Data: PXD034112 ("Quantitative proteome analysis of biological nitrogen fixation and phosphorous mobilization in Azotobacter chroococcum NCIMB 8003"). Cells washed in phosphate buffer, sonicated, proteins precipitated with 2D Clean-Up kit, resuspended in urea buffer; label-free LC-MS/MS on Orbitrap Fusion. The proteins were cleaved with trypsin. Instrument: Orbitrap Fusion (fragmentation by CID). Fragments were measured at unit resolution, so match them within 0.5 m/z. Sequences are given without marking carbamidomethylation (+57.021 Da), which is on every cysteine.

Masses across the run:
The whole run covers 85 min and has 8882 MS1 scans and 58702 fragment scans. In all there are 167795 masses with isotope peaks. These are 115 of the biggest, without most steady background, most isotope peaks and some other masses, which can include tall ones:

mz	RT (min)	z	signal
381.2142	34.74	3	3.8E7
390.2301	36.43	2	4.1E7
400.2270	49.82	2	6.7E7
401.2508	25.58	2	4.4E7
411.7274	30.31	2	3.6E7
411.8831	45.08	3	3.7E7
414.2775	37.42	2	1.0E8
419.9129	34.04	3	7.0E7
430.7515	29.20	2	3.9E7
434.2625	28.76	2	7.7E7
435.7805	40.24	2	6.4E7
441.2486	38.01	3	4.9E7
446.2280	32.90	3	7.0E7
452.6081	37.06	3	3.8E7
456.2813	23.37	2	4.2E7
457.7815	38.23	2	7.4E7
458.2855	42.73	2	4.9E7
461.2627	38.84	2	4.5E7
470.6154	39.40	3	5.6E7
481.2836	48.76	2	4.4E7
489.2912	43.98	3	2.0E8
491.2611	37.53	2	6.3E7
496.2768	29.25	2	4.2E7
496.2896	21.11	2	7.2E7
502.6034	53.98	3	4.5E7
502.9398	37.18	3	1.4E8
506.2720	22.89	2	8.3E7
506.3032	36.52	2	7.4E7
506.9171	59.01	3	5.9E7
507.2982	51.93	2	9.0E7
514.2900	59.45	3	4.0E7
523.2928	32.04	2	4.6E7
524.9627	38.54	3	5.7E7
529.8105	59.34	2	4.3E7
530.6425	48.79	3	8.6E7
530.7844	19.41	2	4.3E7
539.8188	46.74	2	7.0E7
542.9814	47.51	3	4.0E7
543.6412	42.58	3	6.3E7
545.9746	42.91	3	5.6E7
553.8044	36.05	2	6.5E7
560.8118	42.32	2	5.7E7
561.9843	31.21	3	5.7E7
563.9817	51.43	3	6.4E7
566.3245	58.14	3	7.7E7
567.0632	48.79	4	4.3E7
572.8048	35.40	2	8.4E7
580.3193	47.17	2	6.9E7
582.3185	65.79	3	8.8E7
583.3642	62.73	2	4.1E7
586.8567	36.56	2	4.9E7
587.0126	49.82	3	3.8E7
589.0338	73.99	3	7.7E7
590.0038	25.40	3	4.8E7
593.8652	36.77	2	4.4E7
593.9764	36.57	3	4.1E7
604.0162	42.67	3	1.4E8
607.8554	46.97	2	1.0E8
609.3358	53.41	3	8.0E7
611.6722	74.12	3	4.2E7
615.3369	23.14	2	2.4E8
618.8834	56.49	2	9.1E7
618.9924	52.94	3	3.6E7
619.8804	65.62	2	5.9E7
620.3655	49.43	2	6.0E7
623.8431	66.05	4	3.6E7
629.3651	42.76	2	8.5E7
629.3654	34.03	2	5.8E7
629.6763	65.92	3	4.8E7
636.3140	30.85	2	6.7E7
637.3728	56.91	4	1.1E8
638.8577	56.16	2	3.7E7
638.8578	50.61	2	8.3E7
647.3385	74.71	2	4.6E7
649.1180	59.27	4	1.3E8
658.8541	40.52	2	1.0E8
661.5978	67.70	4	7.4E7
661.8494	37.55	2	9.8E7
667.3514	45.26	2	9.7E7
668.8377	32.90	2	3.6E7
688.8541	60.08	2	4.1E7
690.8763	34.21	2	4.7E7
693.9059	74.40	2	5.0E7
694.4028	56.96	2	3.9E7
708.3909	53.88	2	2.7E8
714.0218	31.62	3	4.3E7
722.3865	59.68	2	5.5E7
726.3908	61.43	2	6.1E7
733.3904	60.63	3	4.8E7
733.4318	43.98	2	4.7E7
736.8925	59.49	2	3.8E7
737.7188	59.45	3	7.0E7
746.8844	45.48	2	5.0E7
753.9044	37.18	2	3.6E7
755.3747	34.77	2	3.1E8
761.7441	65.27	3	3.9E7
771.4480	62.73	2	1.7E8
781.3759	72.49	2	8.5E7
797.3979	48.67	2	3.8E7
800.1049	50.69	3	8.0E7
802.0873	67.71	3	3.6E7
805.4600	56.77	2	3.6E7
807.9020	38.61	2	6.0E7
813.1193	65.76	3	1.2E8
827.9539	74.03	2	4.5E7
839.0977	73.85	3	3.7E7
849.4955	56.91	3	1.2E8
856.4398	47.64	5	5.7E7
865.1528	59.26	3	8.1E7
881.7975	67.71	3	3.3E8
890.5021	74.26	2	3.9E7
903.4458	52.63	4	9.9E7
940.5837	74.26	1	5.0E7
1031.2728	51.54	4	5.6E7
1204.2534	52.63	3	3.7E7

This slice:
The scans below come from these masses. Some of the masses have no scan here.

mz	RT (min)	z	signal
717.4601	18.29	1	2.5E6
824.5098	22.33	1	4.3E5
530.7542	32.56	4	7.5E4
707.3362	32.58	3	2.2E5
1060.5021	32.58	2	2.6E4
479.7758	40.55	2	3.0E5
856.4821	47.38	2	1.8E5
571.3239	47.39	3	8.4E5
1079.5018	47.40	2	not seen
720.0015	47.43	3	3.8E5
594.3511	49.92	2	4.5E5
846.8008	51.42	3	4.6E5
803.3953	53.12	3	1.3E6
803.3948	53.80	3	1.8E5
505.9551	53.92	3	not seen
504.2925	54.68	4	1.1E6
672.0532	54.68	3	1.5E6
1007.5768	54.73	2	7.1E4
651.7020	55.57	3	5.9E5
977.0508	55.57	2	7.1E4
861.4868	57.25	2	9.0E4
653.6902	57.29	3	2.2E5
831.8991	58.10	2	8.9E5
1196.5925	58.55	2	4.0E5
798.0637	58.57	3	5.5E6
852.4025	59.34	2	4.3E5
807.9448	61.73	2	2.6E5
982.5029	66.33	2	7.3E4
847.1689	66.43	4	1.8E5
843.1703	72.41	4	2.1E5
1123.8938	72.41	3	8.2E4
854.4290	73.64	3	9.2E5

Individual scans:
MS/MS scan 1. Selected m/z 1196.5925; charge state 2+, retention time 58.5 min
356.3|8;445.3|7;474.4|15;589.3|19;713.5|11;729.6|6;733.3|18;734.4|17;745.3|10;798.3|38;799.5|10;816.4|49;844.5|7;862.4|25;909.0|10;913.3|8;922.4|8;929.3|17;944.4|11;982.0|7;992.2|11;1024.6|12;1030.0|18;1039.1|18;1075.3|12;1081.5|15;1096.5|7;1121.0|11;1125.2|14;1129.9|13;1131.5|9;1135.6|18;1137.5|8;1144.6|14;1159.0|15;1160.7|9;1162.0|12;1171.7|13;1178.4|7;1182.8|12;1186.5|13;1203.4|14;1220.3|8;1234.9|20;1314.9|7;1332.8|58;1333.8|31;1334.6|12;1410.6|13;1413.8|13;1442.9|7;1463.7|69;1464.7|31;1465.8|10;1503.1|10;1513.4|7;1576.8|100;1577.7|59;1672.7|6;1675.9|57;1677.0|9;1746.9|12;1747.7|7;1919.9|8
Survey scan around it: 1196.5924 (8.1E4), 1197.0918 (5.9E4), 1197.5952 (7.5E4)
Peak annotations: y3 +IWR 474.4, y6 +SGD 733.3, y7 +E 862.4, y11 1332.8, y12 +M 1463.7, y13 +L 1576.8, y14 +V 1675.9, y18++ 1039.1, y19++ +D 1096.5, b4 445.3, b8 816.4, b16 1746.9, y7-H2O 844.5, y8-NH3 944.4, y10-NH3 1186.5, y18-H2O++ 1030.0, b8-H2O 798.3, y4 or b6 589.3, y11 M+1 1333.8, y12 M+1 1464.7, y13 M+1 1577.7, y14 M+1 1677.0
Sequence: VTDESGKVLMEQNVESGDIWR
Chance of being right: 99%
Other candidates: none found

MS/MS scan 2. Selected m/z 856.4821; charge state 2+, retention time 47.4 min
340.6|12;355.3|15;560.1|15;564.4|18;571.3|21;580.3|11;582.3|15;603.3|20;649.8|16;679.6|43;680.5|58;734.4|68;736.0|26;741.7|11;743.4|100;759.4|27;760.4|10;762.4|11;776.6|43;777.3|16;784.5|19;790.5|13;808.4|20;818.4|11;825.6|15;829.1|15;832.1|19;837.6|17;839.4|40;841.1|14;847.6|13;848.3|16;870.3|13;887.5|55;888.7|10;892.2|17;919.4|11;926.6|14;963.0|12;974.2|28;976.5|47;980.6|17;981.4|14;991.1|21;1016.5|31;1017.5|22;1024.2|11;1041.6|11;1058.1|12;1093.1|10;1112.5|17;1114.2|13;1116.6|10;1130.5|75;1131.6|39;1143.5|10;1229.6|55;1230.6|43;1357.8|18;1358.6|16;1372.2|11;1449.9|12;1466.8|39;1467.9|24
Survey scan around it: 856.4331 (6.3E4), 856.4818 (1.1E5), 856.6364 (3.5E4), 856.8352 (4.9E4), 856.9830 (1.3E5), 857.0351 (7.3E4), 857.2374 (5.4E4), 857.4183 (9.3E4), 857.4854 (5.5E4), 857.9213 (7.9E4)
Peak annotations: y5 603.3, y7 +GV 759.4, y8 +Q 887.5, y9 +E 1016.5, y10 +N 1130.5, y11 +V 1229.6, y12 +K 1357.8, y12++ 679.6, y13++ +I 736.0, b3 +LQI 355.3, b5 +KV 582.3, b7 +NE 825.6, b13 1466.8, y10-H2O 1112.5, b5-H2O 564.4, b7-NH3 808.4, b13-NH3 1449.9, precursor-H2O++ 847.6, y7 M+1 760.4, y8 M+1 888.7, y9 M+1 1017.5, y10 M+1 1131.6, y11 M+1 1230.6, y12 M+1 1358.6, b13 M+1 1467.9
Sequence: LQIKVNEQGVIEDAR
Chance of being right: 99%
Other candidates: none found

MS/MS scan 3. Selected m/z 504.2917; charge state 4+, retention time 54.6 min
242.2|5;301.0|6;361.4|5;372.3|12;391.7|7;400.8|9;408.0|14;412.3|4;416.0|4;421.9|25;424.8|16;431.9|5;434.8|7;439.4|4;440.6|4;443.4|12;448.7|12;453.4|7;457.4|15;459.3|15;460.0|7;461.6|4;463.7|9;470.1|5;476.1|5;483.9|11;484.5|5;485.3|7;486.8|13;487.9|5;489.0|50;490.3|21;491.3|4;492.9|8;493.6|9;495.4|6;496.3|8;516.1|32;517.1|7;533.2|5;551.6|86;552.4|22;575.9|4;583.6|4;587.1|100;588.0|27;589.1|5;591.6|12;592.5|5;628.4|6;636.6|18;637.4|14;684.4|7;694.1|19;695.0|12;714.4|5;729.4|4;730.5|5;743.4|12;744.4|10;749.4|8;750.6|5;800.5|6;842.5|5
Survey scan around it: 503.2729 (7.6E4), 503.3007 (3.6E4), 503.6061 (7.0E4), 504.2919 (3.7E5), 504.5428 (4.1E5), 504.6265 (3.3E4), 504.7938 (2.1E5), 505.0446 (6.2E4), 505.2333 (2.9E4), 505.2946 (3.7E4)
Peak annotations: y8++ 459.3, y9++ +L 516.1, y10++ +A 551.6, y11++ +A 587.1, y12++ +V 636.6, y12+++ 424.8, y13++ +D 694.1, b2 +IK 242.2, b6 628.4, b7 +D 743.4, b7++ 372.3, b8 +V 842.5, b8++ 421.9, b9++ +A 457.4, b10++ +A 492.9, b10-H2O++ 483.9
Sequence: IKSGELDVAALSRDELIGK
Chance of being right: 99%
Other candidates: none found

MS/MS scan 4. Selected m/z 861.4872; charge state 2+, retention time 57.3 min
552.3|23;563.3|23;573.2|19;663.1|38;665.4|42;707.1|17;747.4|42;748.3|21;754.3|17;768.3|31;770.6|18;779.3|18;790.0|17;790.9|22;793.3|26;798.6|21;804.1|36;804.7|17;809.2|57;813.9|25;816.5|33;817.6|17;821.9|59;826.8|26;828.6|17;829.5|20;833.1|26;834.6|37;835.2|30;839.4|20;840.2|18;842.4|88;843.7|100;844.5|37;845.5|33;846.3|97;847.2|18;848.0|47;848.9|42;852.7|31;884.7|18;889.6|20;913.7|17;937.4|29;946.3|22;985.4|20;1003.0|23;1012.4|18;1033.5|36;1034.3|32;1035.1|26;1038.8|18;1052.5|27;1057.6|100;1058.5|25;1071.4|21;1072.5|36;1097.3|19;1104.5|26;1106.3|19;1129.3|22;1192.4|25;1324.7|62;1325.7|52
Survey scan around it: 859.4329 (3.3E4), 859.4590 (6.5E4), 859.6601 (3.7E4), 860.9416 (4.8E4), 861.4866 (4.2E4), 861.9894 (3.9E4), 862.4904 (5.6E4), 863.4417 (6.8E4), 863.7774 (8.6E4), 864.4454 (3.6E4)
Peak annotations: y7 842.4, y10 +GSA 1057.6, y13 +PAV 1324.7, y13++ 663.1, b7 665.4, precursor-H2O++ 852.7, y10 M+1 1058.5, y13 M+1 1325.7
Sequence: VGQLPAVGSAPELVQEK
Chance of being right: 90%
Other candidates: none found

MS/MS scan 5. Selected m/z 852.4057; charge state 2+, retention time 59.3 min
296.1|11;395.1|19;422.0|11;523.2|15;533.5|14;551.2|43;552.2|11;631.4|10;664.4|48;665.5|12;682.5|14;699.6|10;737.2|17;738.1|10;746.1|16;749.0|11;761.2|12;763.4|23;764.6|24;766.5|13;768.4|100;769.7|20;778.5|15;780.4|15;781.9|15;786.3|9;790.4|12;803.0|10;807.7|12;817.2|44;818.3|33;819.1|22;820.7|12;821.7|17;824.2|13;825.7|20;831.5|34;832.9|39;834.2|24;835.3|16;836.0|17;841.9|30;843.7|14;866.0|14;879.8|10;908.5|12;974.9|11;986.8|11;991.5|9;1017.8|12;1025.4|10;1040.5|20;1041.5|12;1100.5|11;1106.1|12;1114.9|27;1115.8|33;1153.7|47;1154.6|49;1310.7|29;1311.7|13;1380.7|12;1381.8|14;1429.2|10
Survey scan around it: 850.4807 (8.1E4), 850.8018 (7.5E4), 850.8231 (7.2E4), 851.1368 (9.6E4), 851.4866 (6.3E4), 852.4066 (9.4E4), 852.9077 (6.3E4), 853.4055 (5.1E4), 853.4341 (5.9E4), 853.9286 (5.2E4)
Peak annotations: y3 +DCK 422.0, y5 +IE 664.4, y6 +V 763.4, y12 1380.7, b3 +CYA 395.1, b9 1040.5, a2 296.1, a5 523.2, y4 or b5 551.2, y9 or b10 1153.7, precursor-H2O++ 843.7, y5 M+1 665.5, b9 M+1 1041.5
Sequence: CYAGVYQVVIEDCK
Chance of being right: 99%
Other candidates: none found

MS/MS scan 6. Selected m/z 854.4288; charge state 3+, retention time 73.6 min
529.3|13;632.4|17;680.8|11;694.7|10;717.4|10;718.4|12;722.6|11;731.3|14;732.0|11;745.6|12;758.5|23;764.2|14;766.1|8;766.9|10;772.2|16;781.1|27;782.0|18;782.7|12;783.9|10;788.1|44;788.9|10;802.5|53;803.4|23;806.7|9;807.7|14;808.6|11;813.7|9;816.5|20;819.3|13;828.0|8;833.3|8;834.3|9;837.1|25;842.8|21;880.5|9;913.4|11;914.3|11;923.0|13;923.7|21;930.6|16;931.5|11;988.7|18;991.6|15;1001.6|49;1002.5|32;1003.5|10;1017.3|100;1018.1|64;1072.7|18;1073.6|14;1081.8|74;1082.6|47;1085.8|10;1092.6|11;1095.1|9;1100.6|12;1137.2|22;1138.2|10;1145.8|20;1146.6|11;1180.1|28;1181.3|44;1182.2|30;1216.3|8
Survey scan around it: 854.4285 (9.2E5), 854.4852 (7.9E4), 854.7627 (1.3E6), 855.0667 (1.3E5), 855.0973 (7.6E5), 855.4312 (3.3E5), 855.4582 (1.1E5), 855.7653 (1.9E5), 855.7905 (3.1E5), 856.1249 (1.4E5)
Peak annotations: y6 632.4, y7 +I 745.6, y8 +G 802.5, y9 +Q 930.6, y10 +A 1001.6, y11 +V 1100.6, y18++ 923.0, y19++ +M 988.7, y20++ +G 1017.3, y21++ +E 1081.8, y22++ +Q 1145.8, y23++ +A 1181.3, y23+++ 788.1, b5 529.3, b7 +GM 717.4, b14++ 731.3, b15++ +V 781.1, b16++ +A 816.5, b17++ +Q 880.5, y8 M+1 803.4, y9 M+1 931.5, y10 M+1 1002.5
Sequence: SLAQEGMDDLDSKAVAQGIEDAIGK
Chance of being right: 99%
Other candidates: none found

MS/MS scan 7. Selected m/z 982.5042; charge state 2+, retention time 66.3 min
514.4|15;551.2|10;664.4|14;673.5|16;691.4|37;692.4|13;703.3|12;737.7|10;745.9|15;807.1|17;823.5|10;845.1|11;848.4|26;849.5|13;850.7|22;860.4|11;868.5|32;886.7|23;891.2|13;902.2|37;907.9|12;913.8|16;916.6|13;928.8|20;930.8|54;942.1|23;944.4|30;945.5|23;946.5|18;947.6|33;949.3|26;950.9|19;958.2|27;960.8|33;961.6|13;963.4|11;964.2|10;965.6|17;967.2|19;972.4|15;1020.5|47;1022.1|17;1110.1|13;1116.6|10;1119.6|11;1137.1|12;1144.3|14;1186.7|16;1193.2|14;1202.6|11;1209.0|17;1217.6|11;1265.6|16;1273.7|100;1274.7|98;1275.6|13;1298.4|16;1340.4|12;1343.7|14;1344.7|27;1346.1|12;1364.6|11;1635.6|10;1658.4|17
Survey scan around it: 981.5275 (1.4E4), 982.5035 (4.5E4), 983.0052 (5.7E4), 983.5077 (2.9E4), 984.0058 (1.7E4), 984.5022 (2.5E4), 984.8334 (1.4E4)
Peak annotations: y8 848.4, y9 +T 949.3, y10 +A 1020.5, y11 +V 1119.6, y13 +PG 1273.7, y14 +A 1344.7, b7 691.4, b10 +PGV 944.4, b12 +AT 1116.6, b7 M+1 692.4, y8 M+1 849.5, b10 M+1 945.5, y13 M+1 1274.7
Sequence: AAGLFCAPGVATPTEGFAAR
Chance of being right: 90%
Other candidates: none found

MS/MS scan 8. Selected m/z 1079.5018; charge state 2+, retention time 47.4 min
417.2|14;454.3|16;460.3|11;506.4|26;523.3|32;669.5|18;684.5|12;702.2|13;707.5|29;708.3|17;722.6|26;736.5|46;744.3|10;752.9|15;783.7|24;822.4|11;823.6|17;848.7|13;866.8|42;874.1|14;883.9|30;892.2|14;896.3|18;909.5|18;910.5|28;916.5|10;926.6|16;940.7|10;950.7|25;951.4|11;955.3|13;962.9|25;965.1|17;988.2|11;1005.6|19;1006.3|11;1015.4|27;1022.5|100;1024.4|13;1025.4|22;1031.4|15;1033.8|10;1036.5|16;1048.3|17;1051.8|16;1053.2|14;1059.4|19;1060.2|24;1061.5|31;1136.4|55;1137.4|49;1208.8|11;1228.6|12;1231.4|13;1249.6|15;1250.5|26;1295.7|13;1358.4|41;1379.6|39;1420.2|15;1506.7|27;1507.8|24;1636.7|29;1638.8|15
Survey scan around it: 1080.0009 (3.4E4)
Peak annotations: y6 707.5, y7 +D 822.4, y9 +GA 950.7, y11 +GE 1136.4, y12 +L 1249.6, y15 +GAE 1506.7, b5 523.3, b9 909.5, b10 +L 1022.5, b18++ 883.9, b5-NH3 506.4, b10-NH3 1005.6, b11-H2O 1061.5, y6 M+1 708.3, y11 M+1 1137.4, y15 M+1 1507.8
Sequence: ANSHLEGAELGEGADCGPFAR
Chance of being right: 90%
Other candidates: none found

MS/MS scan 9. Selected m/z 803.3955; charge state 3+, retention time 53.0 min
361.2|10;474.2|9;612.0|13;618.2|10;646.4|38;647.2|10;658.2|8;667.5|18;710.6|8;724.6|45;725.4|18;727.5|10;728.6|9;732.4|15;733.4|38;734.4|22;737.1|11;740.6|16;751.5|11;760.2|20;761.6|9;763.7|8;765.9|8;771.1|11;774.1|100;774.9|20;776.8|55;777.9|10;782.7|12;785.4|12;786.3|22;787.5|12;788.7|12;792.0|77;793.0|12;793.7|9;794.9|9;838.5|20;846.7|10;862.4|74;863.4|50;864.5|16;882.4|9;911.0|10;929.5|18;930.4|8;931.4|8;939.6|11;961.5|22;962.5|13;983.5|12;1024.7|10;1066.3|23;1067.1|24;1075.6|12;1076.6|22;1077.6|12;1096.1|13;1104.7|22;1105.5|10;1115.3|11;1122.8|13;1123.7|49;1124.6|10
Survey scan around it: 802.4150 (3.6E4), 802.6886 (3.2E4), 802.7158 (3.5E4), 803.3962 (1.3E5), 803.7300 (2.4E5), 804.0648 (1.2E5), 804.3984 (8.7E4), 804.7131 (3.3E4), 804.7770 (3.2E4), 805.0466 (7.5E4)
Against scan 1, the neutral mass is about 15.99 Da heavier. The peaks in common include scan 1's y6 and y7. Shifted by that mass, divided by the ion's charge: that scan's y19++ to 1104.7.
Peak annotations: y2 +WR 361.2, y5 +GDI 646.4, y6 +S 733.4, y7 +E 862.4, y8 +V 961.5, y9 +N 1075.6, y12++ +M[Oxidation]EQ 740.6, y14++ +VL 846.7, y19++ 1104.7, b9 929.5, b10 +M[Oxidation] 1076.6, b12++ +EQ 667.5, b13++ +N 724.6, b14++ +V 774.1, b15++ +E 838.5, b19++ 1024.7, y5 M+1 647.2, y6 M+1 734.4, y7 M+1 863.4, b9 M+1 930.4, y8 M+1 962.5, b10 M+1 1077.6
Sequence: VTDESGKVLM[Oxidation]EQNVESGDIWR
Chance of being right: 99%
Other candidates: none found

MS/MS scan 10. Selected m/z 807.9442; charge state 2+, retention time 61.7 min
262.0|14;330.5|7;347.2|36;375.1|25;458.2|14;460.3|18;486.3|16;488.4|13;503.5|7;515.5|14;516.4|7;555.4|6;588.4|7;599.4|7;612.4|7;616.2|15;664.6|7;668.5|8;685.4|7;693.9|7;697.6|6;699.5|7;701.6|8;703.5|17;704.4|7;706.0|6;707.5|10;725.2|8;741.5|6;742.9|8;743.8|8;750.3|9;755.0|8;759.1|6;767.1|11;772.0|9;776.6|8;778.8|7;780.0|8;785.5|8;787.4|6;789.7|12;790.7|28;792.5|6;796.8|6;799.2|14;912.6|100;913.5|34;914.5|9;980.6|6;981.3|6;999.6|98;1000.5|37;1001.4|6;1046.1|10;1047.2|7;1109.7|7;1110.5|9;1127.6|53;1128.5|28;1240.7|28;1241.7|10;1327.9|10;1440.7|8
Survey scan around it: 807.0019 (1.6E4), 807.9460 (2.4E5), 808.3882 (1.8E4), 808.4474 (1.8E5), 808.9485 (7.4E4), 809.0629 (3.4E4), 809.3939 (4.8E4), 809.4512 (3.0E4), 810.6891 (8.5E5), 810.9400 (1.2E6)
Peak annotations: y4 515.5, y6 +GE 701.6, y8 +PN 912.6, y9 +S 999.6, y10 +Q 1127.6, y11 +I 1240.7, y13++ +GI 706.0, b4 375.1, b5 +I 488.4, b7 +QS 703.5, b14 1440.7, y10-H2O 1109.7, y10-H2O++ 555.4, y12-H2O++ 668.5, b6-NH3 599.4, b7-H2O 685.4, a4 347.2, a5 460.3, a6 588.4, precursor-H2O++ 799.2, b7 M+1 704.4, y8 M+1 913.5, y9 M+1 1000.5, y10 M+1 1128.5, y11 M+1 1241.7
Sequence: FGGIIQSPNGENLLR
Chance of being right: 99%
Other candidates: none found

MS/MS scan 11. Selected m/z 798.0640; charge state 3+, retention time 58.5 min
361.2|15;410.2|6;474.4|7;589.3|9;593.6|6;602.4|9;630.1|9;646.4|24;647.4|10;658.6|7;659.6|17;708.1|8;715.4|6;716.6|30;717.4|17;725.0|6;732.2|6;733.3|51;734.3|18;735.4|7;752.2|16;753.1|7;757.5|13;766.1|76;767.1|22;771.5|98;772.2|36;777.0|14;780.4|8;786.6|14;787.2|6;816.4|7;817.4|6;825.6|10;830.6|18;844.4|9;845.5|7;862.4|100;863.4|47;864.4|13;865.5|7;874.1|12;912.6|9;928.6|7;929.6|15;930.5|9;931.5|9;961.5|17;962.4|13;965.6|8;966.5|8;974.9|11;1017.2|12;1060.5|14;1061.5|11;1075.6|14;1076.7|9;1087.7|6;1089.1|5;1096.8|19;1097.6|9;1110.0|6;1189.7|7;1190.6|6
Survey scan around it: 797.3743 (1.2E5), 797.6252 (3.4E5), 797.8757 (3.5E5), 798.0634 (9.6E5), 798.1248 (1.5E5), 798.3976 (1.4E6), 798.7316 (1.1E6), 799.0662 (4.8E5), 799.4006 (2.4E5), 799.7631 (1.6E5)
The same neutral mass as scan 1, in a different charge state and at about the same time. The peaks in common include that scan's b8, y3, y6, y7 and y19++.
Peak annotations: y2 +WR 361.2, y3 +I 474.4, y5 +GD 646.4, y6 +S 733.3, y7 +E 862.4, y8 +V 961.5, y9 +N 1075.6, y10++ +Q 602.4, y12++ +ME 732.2, y16++ 931.5, y17++ +S 974.9, y19++ +DE 1096.8, b8 816.4, b9 +L 929.6, b10 +M 1060.5, b11 +E 1189.7, b12++ +Q 659.6, b13++ +N 716.6, b14++ +V 766.1, b15++ +E 830.6, b16++ +S 874.1, b20++ 1110.0, y6-H2O 715.4, y7-H2O 844.4, y17-H2O++ 965.6, y19-H2O++ 1087.7, y4 or b6 589.3, y5 M+1 647.4, y6 M+1 734.3, y7 M+1 863.4, b9 M+1 930.5, y8 M+1 962.4, b10 M+1 1061.5, y9 M+1 1076.7, b11 M+1 1190.6
Sequence: VTDESGKVLMEQNVESGDIWR
Chance of being right: 99%
Other candidates: none found

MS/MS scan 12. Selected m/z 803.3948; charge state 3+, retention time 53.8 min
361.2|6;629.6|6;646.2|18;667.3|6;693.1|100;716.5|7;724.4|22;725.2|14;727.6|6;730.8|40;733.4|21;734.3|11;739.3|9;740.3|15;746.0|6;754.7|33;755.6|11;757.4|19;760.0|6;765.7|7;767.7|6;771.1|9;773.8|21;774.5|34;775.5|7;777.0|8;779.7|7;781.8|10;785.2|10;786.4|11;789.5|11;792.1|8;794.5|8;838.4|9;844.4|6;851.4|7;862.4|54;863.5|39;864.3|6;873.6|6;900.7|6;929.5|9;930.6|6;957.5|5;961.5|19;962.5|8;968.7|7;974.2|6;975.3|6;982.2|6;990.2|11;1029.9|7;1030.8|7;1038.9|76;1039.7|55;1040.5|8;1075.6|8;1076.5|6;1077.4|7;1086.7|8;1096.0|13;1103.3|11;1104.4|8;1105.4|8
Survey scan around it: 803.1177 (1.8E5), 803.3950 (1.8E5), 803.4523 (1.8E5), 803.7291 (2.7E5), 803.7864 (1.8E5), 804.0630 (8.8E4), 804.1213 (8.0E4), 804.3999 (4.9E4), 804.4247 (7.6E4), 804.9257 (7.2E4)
The same precursor as scan 9. Shared peaks include that scan's b15++, y2, y5, y6, y7, y8, y9 and y12++.
Peak annotations: y2 +WR 361.2, y5 +GDI 646.2, y6 +S 733.4, y7 +E 862.4, y8 +V 961.5, y9 +N 1075.6, y12++ +M[Oxidation]EQ 740.3, b9 929.5, b13++ 724.4, b14++ +V 773.8, b15++ +E 838.4, y7-H2O 844.4, y6 M+1 734.3, y7 M+1 863.5, b9 M+1 930.6, y8 M+1 962.5
Sequence: VTDESGKVLM[Oxidation]EQNVESGDIWR
Chance of being right: 99%
Other candidates: none found

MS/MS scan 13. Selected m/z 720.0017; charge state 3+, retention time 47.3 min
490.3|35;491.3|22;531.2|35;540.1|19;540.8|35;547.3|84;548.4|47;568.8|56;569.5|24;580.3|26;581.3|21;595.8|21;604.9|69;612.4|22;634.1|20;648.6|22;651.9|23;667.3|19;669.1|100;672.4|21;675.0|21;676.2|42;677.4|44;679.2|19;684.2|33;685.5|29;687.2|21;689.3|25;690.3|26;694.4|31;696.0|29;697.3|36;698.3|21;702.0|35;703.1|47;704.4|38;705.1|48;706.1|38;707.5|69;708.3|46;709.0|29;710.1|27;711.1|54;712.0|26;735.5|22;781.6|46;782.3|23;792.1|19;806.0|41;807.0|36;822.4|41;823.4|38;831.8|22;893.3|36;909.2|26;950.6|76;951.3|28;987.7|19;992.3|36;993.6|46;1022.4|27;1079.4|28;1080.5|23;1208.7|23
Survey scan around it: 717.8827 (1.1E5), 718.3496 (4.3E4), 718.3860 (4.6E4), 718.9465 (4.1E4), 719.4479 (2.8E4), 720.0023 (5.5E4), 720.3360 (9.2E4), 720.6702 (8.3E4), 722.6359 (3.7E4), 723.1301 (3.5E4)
Same neutral mass as scan 8, at another charge and at about the same time. Recurring here: that scan's b10, y6, y7 and y9.
Peak annotations: y4 490.3, y5 +G 547.3, y6 +C 707.5, y7 +D 822.4, y8 +A 893.3, y9 +G 950.6, y10 +E 1079.4, y11++ +G 568.8, b10 1022.4, b12 +GE 1208.7, b12++ 604.9, b14++ +GA 669.1, b20++ 992.3, y6-H2O 689.3, y10++ or b11++ 540.1, y6-NH3 or y13++ 690.3, y10 M+1 1080.5
Sequence: ANSHLEGAELGEGADCGPFAR
Chance of being right: 99%
Other candidates: none found

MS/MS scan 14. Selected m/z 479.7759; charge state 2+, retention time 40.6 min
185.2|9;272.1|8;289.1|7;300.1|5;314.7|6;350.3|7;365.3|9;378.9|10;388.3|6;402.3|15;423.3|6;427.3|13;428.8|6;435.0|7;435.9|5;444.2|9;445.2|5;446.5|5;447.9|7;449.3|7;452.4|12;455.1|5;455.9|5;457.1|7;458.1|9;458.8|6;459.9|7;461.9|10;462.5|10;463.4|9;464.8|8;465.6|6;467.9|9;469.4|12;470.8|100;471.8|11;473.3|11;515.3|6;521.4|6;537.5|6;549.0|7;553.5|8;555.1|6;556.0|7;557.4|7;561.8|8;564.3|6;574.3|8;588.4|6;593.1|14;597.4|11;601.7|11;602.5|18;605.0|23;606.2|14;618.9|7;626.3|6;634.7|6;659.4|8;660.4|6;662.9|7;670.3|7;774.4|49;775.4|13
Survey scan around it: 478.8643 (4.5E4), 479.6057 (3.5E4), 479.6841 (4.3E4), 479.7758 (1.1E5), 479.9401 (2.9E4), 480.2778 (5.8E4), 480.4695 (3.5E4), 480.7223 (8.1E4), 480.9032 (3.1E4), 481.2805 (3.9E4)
Peak annotations: y2 +NR 289.1, y3 +L 402.3, y4 +L 515.3, y5 +S 602.5, y6 +G 659.4, y7 +D 774.4, y8++ +A 423.3, b2 +LA 185.2, b3 +D 300.1, b5 +GS 444.2, b6 +L 557.4, precursor-H2O++ 470.8, y7 M+1 775.4
Sequence: LADGSLLNR
Chance of being right: 99%
Other candidates: none found

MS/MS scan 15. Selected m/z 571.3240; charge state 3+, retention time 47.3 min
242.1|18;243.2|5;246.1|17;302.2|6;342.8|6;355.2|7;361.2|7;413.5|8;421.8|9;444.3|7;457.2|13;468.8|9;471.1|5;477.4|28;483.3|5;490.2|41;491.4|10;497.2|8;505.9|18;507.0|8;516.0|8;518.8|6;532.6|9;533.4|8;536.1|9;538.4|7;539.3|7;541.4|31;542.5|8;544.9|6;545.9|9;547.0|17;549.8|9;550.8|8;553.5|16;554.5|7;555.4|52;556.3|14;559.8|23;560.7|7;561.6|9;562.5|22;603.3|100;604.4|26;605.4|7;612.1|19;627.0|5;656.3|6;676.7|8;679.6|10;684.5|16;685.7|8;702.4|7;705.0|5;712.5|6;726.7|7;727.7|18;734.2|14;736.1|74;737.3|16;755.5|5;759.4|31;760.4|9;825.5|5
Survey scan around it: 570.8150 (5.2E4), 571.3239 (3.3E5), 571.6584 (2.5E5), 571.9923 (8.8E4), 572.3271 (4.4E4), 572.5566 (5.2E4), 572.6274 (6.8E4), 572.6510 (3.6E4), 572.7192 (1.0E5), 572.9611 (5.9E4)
The same neutral mass as scan 2, in a different charge state and at about the same time. Shared peaks include that scan's b3, b7, y5, y7, y12++ and y13++.
Peak annotations: y2 +AR 246.1, y3 +D 361.2, y4 +E 490.2, y5 +I 603.3, y5++ 302.2, y6 +V 702.4, y7 +G 759.4, y8++ +Q 444.3, y12++ 679.6, y13++ +I 736.1, b2 +LQ 242.1, b3 +I 355.2, b4 +K 483.3, b7 +VNE 825.5, b7++ 413.5, b8++ +Q 477.4, b9++ +G 505.9, b10++ +V 555.4, b11++ +I 612.1, b12++ +E 676.7, b13++ +D 734.2, y4 M+1 491.4, y5 M+1 604.4, y7 M+1 760.4
Sequence: LQIKVNEQGVIEDAR
Chance of being right: 99%
Other candidates: none found

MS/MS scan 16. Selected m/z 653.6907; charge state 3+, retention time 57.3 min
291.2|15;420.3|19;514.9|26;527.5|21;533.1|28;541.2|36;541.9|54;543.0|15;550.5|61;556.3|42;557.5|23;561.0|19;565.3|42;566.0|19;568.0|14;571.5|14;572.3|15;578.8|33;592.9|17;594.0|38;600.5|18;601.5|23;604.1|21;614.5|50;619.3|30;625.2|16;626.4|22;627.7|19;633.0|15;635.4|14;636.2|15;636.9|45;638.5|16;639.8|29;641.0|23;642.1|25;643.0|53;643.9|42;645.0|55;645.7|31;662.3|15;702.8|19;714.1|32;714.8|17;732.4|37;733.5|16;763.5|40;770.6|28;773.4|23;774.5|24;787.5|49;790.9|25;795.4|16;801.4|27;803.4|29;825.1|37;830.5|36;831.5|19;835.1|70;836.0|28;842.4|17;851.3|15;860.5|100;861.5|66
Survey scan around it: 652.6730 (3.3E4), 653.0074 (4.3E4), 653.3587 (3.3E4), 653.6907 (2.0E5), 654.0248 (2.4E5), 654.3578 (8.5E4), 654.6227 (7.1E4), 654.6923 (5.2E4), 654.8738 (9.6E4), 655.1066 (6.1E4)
Peak annotations: y3 +GSK 291.2, y4 +E 420.3, y5 +L 533.1, y7 +AQ 732.4, y8 +A 803.4, y9 +G 860.5, y12++ +PTA 565.3, y13++ +G 594.0, b6 626.4, b7 +F 773.4, b8 +G 830.5, b10++ +PT 514.9, b11++ +A 550.5, b12++ +G 578.8, b13++ +A 614.5, b15++ +AQ 714.1, b16++ +L 770.6, b17++ +E 835.1, y7 M+1 733.5, b8 M+1 831.5, y9 M+1 861.5
Sequence: ARGLDIFGPTAGAAQLEGSK
Chance of being right: 99%
Other candidates: none found

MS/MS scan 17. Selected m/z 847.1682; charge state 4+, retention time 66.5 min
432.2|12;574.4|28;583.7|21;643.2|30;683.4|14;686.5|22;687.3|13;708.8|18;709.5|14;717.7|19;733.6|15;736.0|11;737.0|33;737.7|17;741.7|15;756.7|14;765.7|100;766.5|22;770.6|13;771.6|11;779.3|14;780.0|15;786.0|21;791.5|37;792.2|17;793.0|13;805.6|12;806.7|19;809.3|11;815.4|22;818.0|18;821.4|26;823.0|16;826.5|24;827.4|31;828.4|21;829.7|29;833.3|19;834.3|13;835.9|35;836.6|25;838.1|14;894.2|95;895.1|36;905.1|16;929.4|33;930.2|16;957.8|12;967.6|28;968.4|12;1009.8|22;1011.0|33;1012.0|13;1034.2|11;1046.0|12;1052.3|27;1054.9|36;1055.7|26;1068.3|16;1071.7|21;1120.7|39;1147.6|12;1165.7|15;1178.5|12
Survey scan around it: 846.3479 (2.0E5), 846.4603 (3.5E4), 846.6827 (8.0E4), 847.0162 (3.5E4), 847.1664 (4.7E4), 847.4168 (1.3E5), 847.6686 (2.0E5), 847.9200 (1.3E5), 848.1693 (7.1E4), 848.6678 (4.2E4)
Peak annotations: y11 1147.6, y12++ +H 643.2, y14++ +TS 737.0, y17++ +AWG 894.2, y18++ +F 967.6, y19++ +S 1011.0, y20++ +S 1054.9, b12 1165.7, b14++ +IS 683.4, b17++ +SFA 835.9, b18++ +W 929.4, b19++ +G 957.8, b16-H2O++ 791.5
Sequence: AIEAGADHIDTAISSFAWGTSHPGTESM[Oxidation]VAALR
Chance of being right: 98%
Other candidates: none found

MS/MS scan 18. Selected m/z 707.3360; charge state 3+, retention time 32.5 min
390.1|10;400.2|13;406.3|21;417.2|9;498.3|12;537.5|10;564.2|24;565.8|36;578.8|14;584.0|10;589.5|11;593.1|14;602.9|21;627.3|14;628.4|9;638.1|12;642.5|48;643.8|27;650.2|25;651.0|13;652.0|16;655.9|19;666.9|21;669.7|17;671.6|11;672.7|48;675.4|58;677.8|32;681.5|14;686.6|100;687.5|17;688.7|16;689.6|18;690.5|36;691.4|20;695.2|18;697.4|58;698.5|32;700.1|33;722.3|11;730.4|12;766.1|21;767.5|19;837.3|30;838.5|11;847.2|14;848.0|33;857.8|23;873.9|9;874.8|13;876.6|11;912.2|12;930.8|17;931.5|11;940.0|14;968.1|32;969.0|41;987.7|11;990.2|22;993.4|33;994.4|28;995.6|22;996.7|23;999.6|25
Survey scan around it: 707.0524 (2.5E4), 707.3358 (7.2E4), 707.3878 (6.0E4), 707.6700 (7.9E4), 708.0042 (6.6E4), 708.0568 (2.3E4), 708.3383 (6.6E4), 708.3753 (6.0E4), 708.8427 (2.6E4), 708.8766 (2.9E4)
Peak annotations: y7 766.1, y8 +A 837.3, y10 +GV 993.4, y11++ +H 565.8, y15++ 767.5, y16++ +C 847.2, y18++ +LQ 968.1, b10++ 564.2, b12++ +GV 642.5, b13++ +A 677.8, b14-H2O++ 697.4, y8 M+1 838.5
Sequence: GKLQCANFAHGVAGCGTEDK
Chance of being right: 90%
Other candidates: none found

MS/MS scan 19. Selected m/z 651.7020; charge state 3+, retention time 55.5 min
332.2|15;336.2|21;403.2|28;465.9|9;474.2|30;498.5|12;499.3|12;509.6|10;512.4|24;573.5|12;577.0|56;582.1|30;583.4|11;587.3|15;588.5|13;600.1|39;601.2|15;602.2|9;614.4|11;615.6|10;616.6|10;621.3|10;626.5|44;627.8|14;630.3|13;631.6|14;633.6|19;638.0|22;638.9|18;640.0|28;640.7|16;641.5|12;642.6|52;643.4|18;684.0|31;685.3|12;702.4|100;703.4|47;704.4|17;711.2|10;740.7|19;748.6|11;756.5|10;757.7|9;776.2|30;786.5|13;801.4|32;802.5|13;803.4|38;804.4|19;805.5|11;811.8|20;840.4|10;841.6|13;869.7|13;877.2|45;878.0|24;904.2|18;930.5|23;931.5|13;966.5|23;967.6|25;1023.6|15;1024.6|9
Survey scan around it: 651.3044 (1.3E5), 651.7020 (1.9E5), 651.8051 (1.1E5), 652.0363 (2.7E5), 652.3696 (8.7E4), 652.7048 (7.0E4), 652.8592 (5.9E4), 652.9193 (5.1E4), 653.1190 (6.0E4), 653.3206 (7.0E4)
Peak annotations: y3 +GQK 332.2, y4 +A 403.2, y5 +A 474.2, y6 +L 587.3, y7 +D 702.4, y8 +V 801.4, y9 +E 930.5, y9++ 465.9, y15++ 756.5, y17++ +GL 841.6, y18++ +A 877.2, b11 1023.6, b11++ 512.4, b12++ +E 577.0, b13++ +V 626.5, b14++ +D 684.0, b15++ +L 740.7, b16++ +A 776.2, b19++ +AGQ 904.2, y7 M+1 703.4, y8 M+1 802.5, y9 M+1 931.5, b11 M+1 1024.6
Sequence: SLAGLKAPEGVEVDLAAGQK
Chance of being right: 99%
Other candidates: none found

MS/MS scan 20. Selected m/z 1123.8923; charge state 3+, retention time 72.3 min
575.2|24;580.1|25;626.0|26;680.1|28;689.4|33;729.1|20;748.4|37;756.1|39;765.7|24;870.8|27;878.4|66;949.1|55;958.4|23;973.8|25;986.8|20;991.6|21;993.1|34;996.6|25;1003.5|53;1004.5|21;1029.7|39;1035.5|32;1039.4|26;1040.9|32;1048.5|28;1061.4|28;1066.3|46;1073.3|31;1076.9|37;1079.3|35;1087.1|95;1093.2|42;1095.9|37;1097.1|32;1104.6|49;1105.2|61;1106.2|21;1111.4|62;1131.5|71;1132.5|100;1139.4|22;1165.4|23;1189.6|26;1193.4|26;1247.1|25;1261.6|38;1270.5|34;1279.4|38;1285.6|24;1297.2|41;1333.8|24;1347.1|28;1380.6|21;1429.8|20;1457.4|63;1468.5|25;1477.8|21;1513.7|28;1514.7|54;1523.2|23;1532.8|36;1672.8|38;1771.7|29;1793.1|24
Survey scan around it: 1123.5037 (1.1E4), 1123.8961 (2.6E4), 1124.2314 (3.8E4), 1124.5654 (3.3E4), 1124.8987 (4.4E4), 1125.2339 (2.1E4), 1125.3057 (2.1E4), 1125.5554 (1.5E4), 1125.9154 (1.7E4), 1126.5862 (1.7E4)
Compared with scan 17, the neutral mass is about 15.99 Da lighter. Shared peaks include that scan's b12. Shifted by that mass, divided by the ion's charge: scan 17's y11 to 1131.5, y14++ to 729.1.
Peak annotations: y11 1131.5, y14++ +TSH 729.1, y15 +G 1513.7, b9 878.4, b12 +DTA 1165.4, b31-H2O++ 1532.8
Sequence: AIEAGADHIDTAISSFAWGTSHPGTESMVAALR
Chance of being right: 90%
Other candidates: none found

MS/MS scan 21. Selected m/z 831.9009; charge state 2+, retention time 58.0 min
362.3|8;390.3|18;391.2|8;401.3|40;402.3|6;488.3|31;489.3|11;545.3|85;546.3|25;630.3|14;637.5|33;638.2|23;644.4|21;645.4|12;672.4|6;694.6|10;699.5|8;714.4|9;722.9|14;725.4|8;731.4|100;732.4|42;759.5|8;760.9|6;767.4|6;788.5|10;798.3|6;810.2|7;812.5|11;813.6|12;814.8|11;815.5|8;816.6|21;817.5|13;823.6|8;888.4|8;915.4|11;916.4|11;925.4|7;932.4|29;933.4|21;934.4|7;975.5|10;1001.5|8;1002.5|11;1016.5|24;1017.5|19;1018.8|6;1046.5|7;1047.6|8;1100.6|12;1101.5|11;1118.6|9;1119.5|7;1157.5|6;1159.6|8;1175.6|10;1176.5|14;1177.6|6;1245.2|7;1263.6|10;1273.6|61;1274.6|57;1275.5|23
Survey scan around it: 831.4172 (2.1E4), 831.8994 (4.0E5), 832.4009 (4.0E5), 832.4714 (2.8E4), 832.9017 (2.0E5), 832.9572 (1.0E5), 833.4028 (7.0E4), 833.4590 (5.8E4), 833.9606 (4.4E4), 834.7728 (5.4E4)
Peak annotations: y3 +PER 401.3, y4 +S 488.3, y5 +G 545.3, y6 +V 644.4, y7 +S 731.4, y9 +WV 1016.5, y10 +C 1176.5, y11 +P 1273.6, y11++ 637.5, y12++ +N 694.6, y13++ +G 722.9, b4 390.3, b8 932.4, b10 +SV 1118.6, b11 +G 1175.6, b6-NH3 630.3, b7-H2O 815.5, b8-NH3 915.4, b9-H2O 1001.5, b9-NH3 1002.5, b10-H2O 1100.6, b11-H2O 1157.5, a4 362.3, y3 M+1 402.3, y4 M+1 489.3, y5 M+1 546.3, y7 M+1 732.4, b8 M+1 933.4, y9 M+1 1017.5, b10 M+1 1119.5, y10 M+1 1177.6, y11 M+1 1274.6
Sequence: AFGNPCWVSVGSPER
Chance of being right: 99%
Other candidates: none found

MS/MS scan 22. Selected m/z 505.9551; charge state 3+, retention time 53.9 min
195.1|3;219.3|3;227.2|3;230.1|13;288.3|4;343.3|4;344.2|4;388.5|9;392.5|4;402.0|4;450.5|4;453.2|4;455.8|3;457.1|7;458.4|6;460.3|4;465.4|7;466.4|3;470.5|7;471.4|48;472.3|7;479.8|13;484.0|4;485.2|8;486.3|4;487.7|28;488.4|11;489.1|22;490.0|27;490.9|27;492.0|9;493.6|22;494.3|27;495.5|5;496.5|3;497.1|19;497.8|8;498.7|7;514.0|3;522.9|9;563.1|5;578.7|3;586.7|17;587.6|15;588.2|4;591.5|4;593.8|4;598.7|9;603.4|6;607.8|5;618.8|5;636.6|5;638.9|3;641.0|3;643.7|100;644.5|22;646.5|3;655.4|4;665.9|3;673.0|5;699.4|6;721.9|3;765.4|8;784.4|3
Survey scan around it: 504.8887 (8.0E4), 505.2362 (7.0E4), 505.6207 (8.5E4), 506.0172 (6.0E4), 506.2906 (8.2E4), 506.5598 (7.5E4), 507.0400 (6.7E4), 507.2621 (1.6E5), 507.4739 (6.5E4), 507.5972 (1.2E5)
Peak annotations: y4 460.3, y9++ 522.9, y10++ +Q 586.7, y11++ +L 643.7, b2 +TQ 230.1, b3 +L 343.3, b4 +Q 471.4, b7 +EIA 784.4, b4 M+1 472.3
Sequence: TQLQEIADRLATR isolated at M+1
Chance of being right: 30%
Other candidates: TQAGLAKAMLDQLR (confidence 25%)

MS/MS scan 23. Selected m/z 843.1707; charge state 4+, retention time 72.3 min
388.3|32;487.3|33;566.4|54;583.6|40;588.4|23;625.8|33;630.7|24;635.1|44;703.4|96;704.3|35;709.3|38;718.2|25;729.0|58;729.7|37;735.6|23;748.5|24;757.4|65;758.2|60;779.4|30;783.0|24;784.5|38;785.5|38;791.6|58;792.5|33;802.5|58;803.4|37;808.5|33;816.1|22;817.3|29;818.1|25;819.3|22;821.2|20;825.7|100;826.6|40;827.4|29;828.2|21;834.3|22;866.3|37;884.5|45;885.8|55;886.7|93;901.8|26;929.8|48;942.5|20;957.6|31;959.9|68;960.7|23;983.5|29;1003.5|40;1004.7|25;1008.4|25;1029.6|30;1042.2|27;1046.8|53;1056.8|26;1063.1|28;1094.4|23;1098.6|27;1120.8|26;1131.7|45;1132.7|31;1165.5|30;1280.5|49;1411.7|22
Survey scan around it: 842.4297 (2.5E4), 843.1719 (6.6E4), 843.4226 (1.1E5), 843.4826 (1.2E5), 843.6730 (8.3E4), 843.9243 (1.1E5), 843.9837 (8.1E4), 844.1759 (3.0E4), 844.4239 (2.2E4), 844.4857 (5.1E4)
Same neutral mass as scan 20, in a different charge state and at about the same time. Shared peaks include scan 20's b12, y11 and y14++.
Peak annotations: y11 1131.7, y11++ 566.4, y14++ +TSH 729.0, y17++ +AWG 885.8, y18++ +F 959.9, y19++ +S 1003.5, y20++ +S 1046.8, b11 1094.4, b12 +A 1165.5, b12++ 583.6, b19++ 957.6, b20++ +T 1008.4, y11 M+1 1132.7
Sequence: AIEAGADHIDTAISSFAWGTSHPGTESMVAALR
Chance of being right: 90%
Other candidates: none found

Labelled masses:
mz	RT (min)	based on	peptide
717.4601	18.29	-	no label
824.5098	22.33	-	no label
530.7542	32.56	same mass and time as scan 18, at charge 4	GKLQCANFAHGVAGCGTEDK
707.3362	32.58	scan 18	GKLQCANFAHGVAGCGTEDK
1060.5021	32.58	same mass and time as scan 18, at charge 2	GKLQCANFAHGVAGCGTEDK
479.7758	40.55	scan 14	LADGSLLNR
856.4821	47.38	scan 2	LQIKVNEQGVIEDAR
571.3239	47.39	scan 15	LQIKVNEQGVIEDAR
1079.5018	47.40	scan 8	ANSHLEGAELGEGADCGPFAR
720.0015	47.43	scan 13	ANSHLEGAELGEGADCGPFAR
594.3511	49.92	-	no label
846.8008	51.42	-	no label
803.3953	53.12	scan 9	VTDESGKVLM[Oxidation]EQNVESGDIWR
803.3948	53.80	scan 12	VTDESGKVLM[Oxidation]EQNVESGDIWR
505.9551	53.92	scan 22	TQLQEIADRLATR isolated at M+1 (only a guess)
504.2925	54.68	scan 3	IKSGELDVAALSRDELIGK
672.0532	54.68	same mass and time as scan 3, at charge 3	IKSGELDVAALSRDELIGK
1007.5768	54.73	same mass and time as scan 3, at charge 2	IKSGELDVAALSRDELIGK
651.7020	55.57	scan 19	SLAGLKAPEGVEVDLAAGQK
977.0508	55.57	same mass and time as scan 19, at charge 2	SLAGLKAPEGVEVDLAAGQK
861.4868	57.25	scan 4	VGQLPAVGSAPELVQEK
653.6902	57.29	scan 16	ARGLDIFGPTAGAAQLEGSK
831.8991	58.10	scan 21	AFGNPCWVSVGSPER
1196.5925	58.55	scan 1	VTDESGKVLMEQNVESGDIWR
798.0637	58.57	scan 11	VTDESGKVLMEQNVESGDIWR
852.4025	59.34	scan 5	CYAGVYQVVIEDCK
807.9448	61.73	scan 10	FGGIIQSPNGENLLR
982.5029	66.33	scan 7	AAGLFCAPGVATPTEGFAAR
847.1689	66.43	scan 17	AIEAGADHIDTAISSFAWGTSHPGTESM[Oxidation]VAALR
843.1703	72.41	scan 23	AIEAGADHIDTAISSFAWGTSHPGTESMVAALR
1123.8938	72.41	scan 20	AIEAGADHIDTAISSFAWGTSHPGTESMVAALR
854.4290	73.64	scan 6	SLAQEGMDDLDSKAVAQGIEDAIGK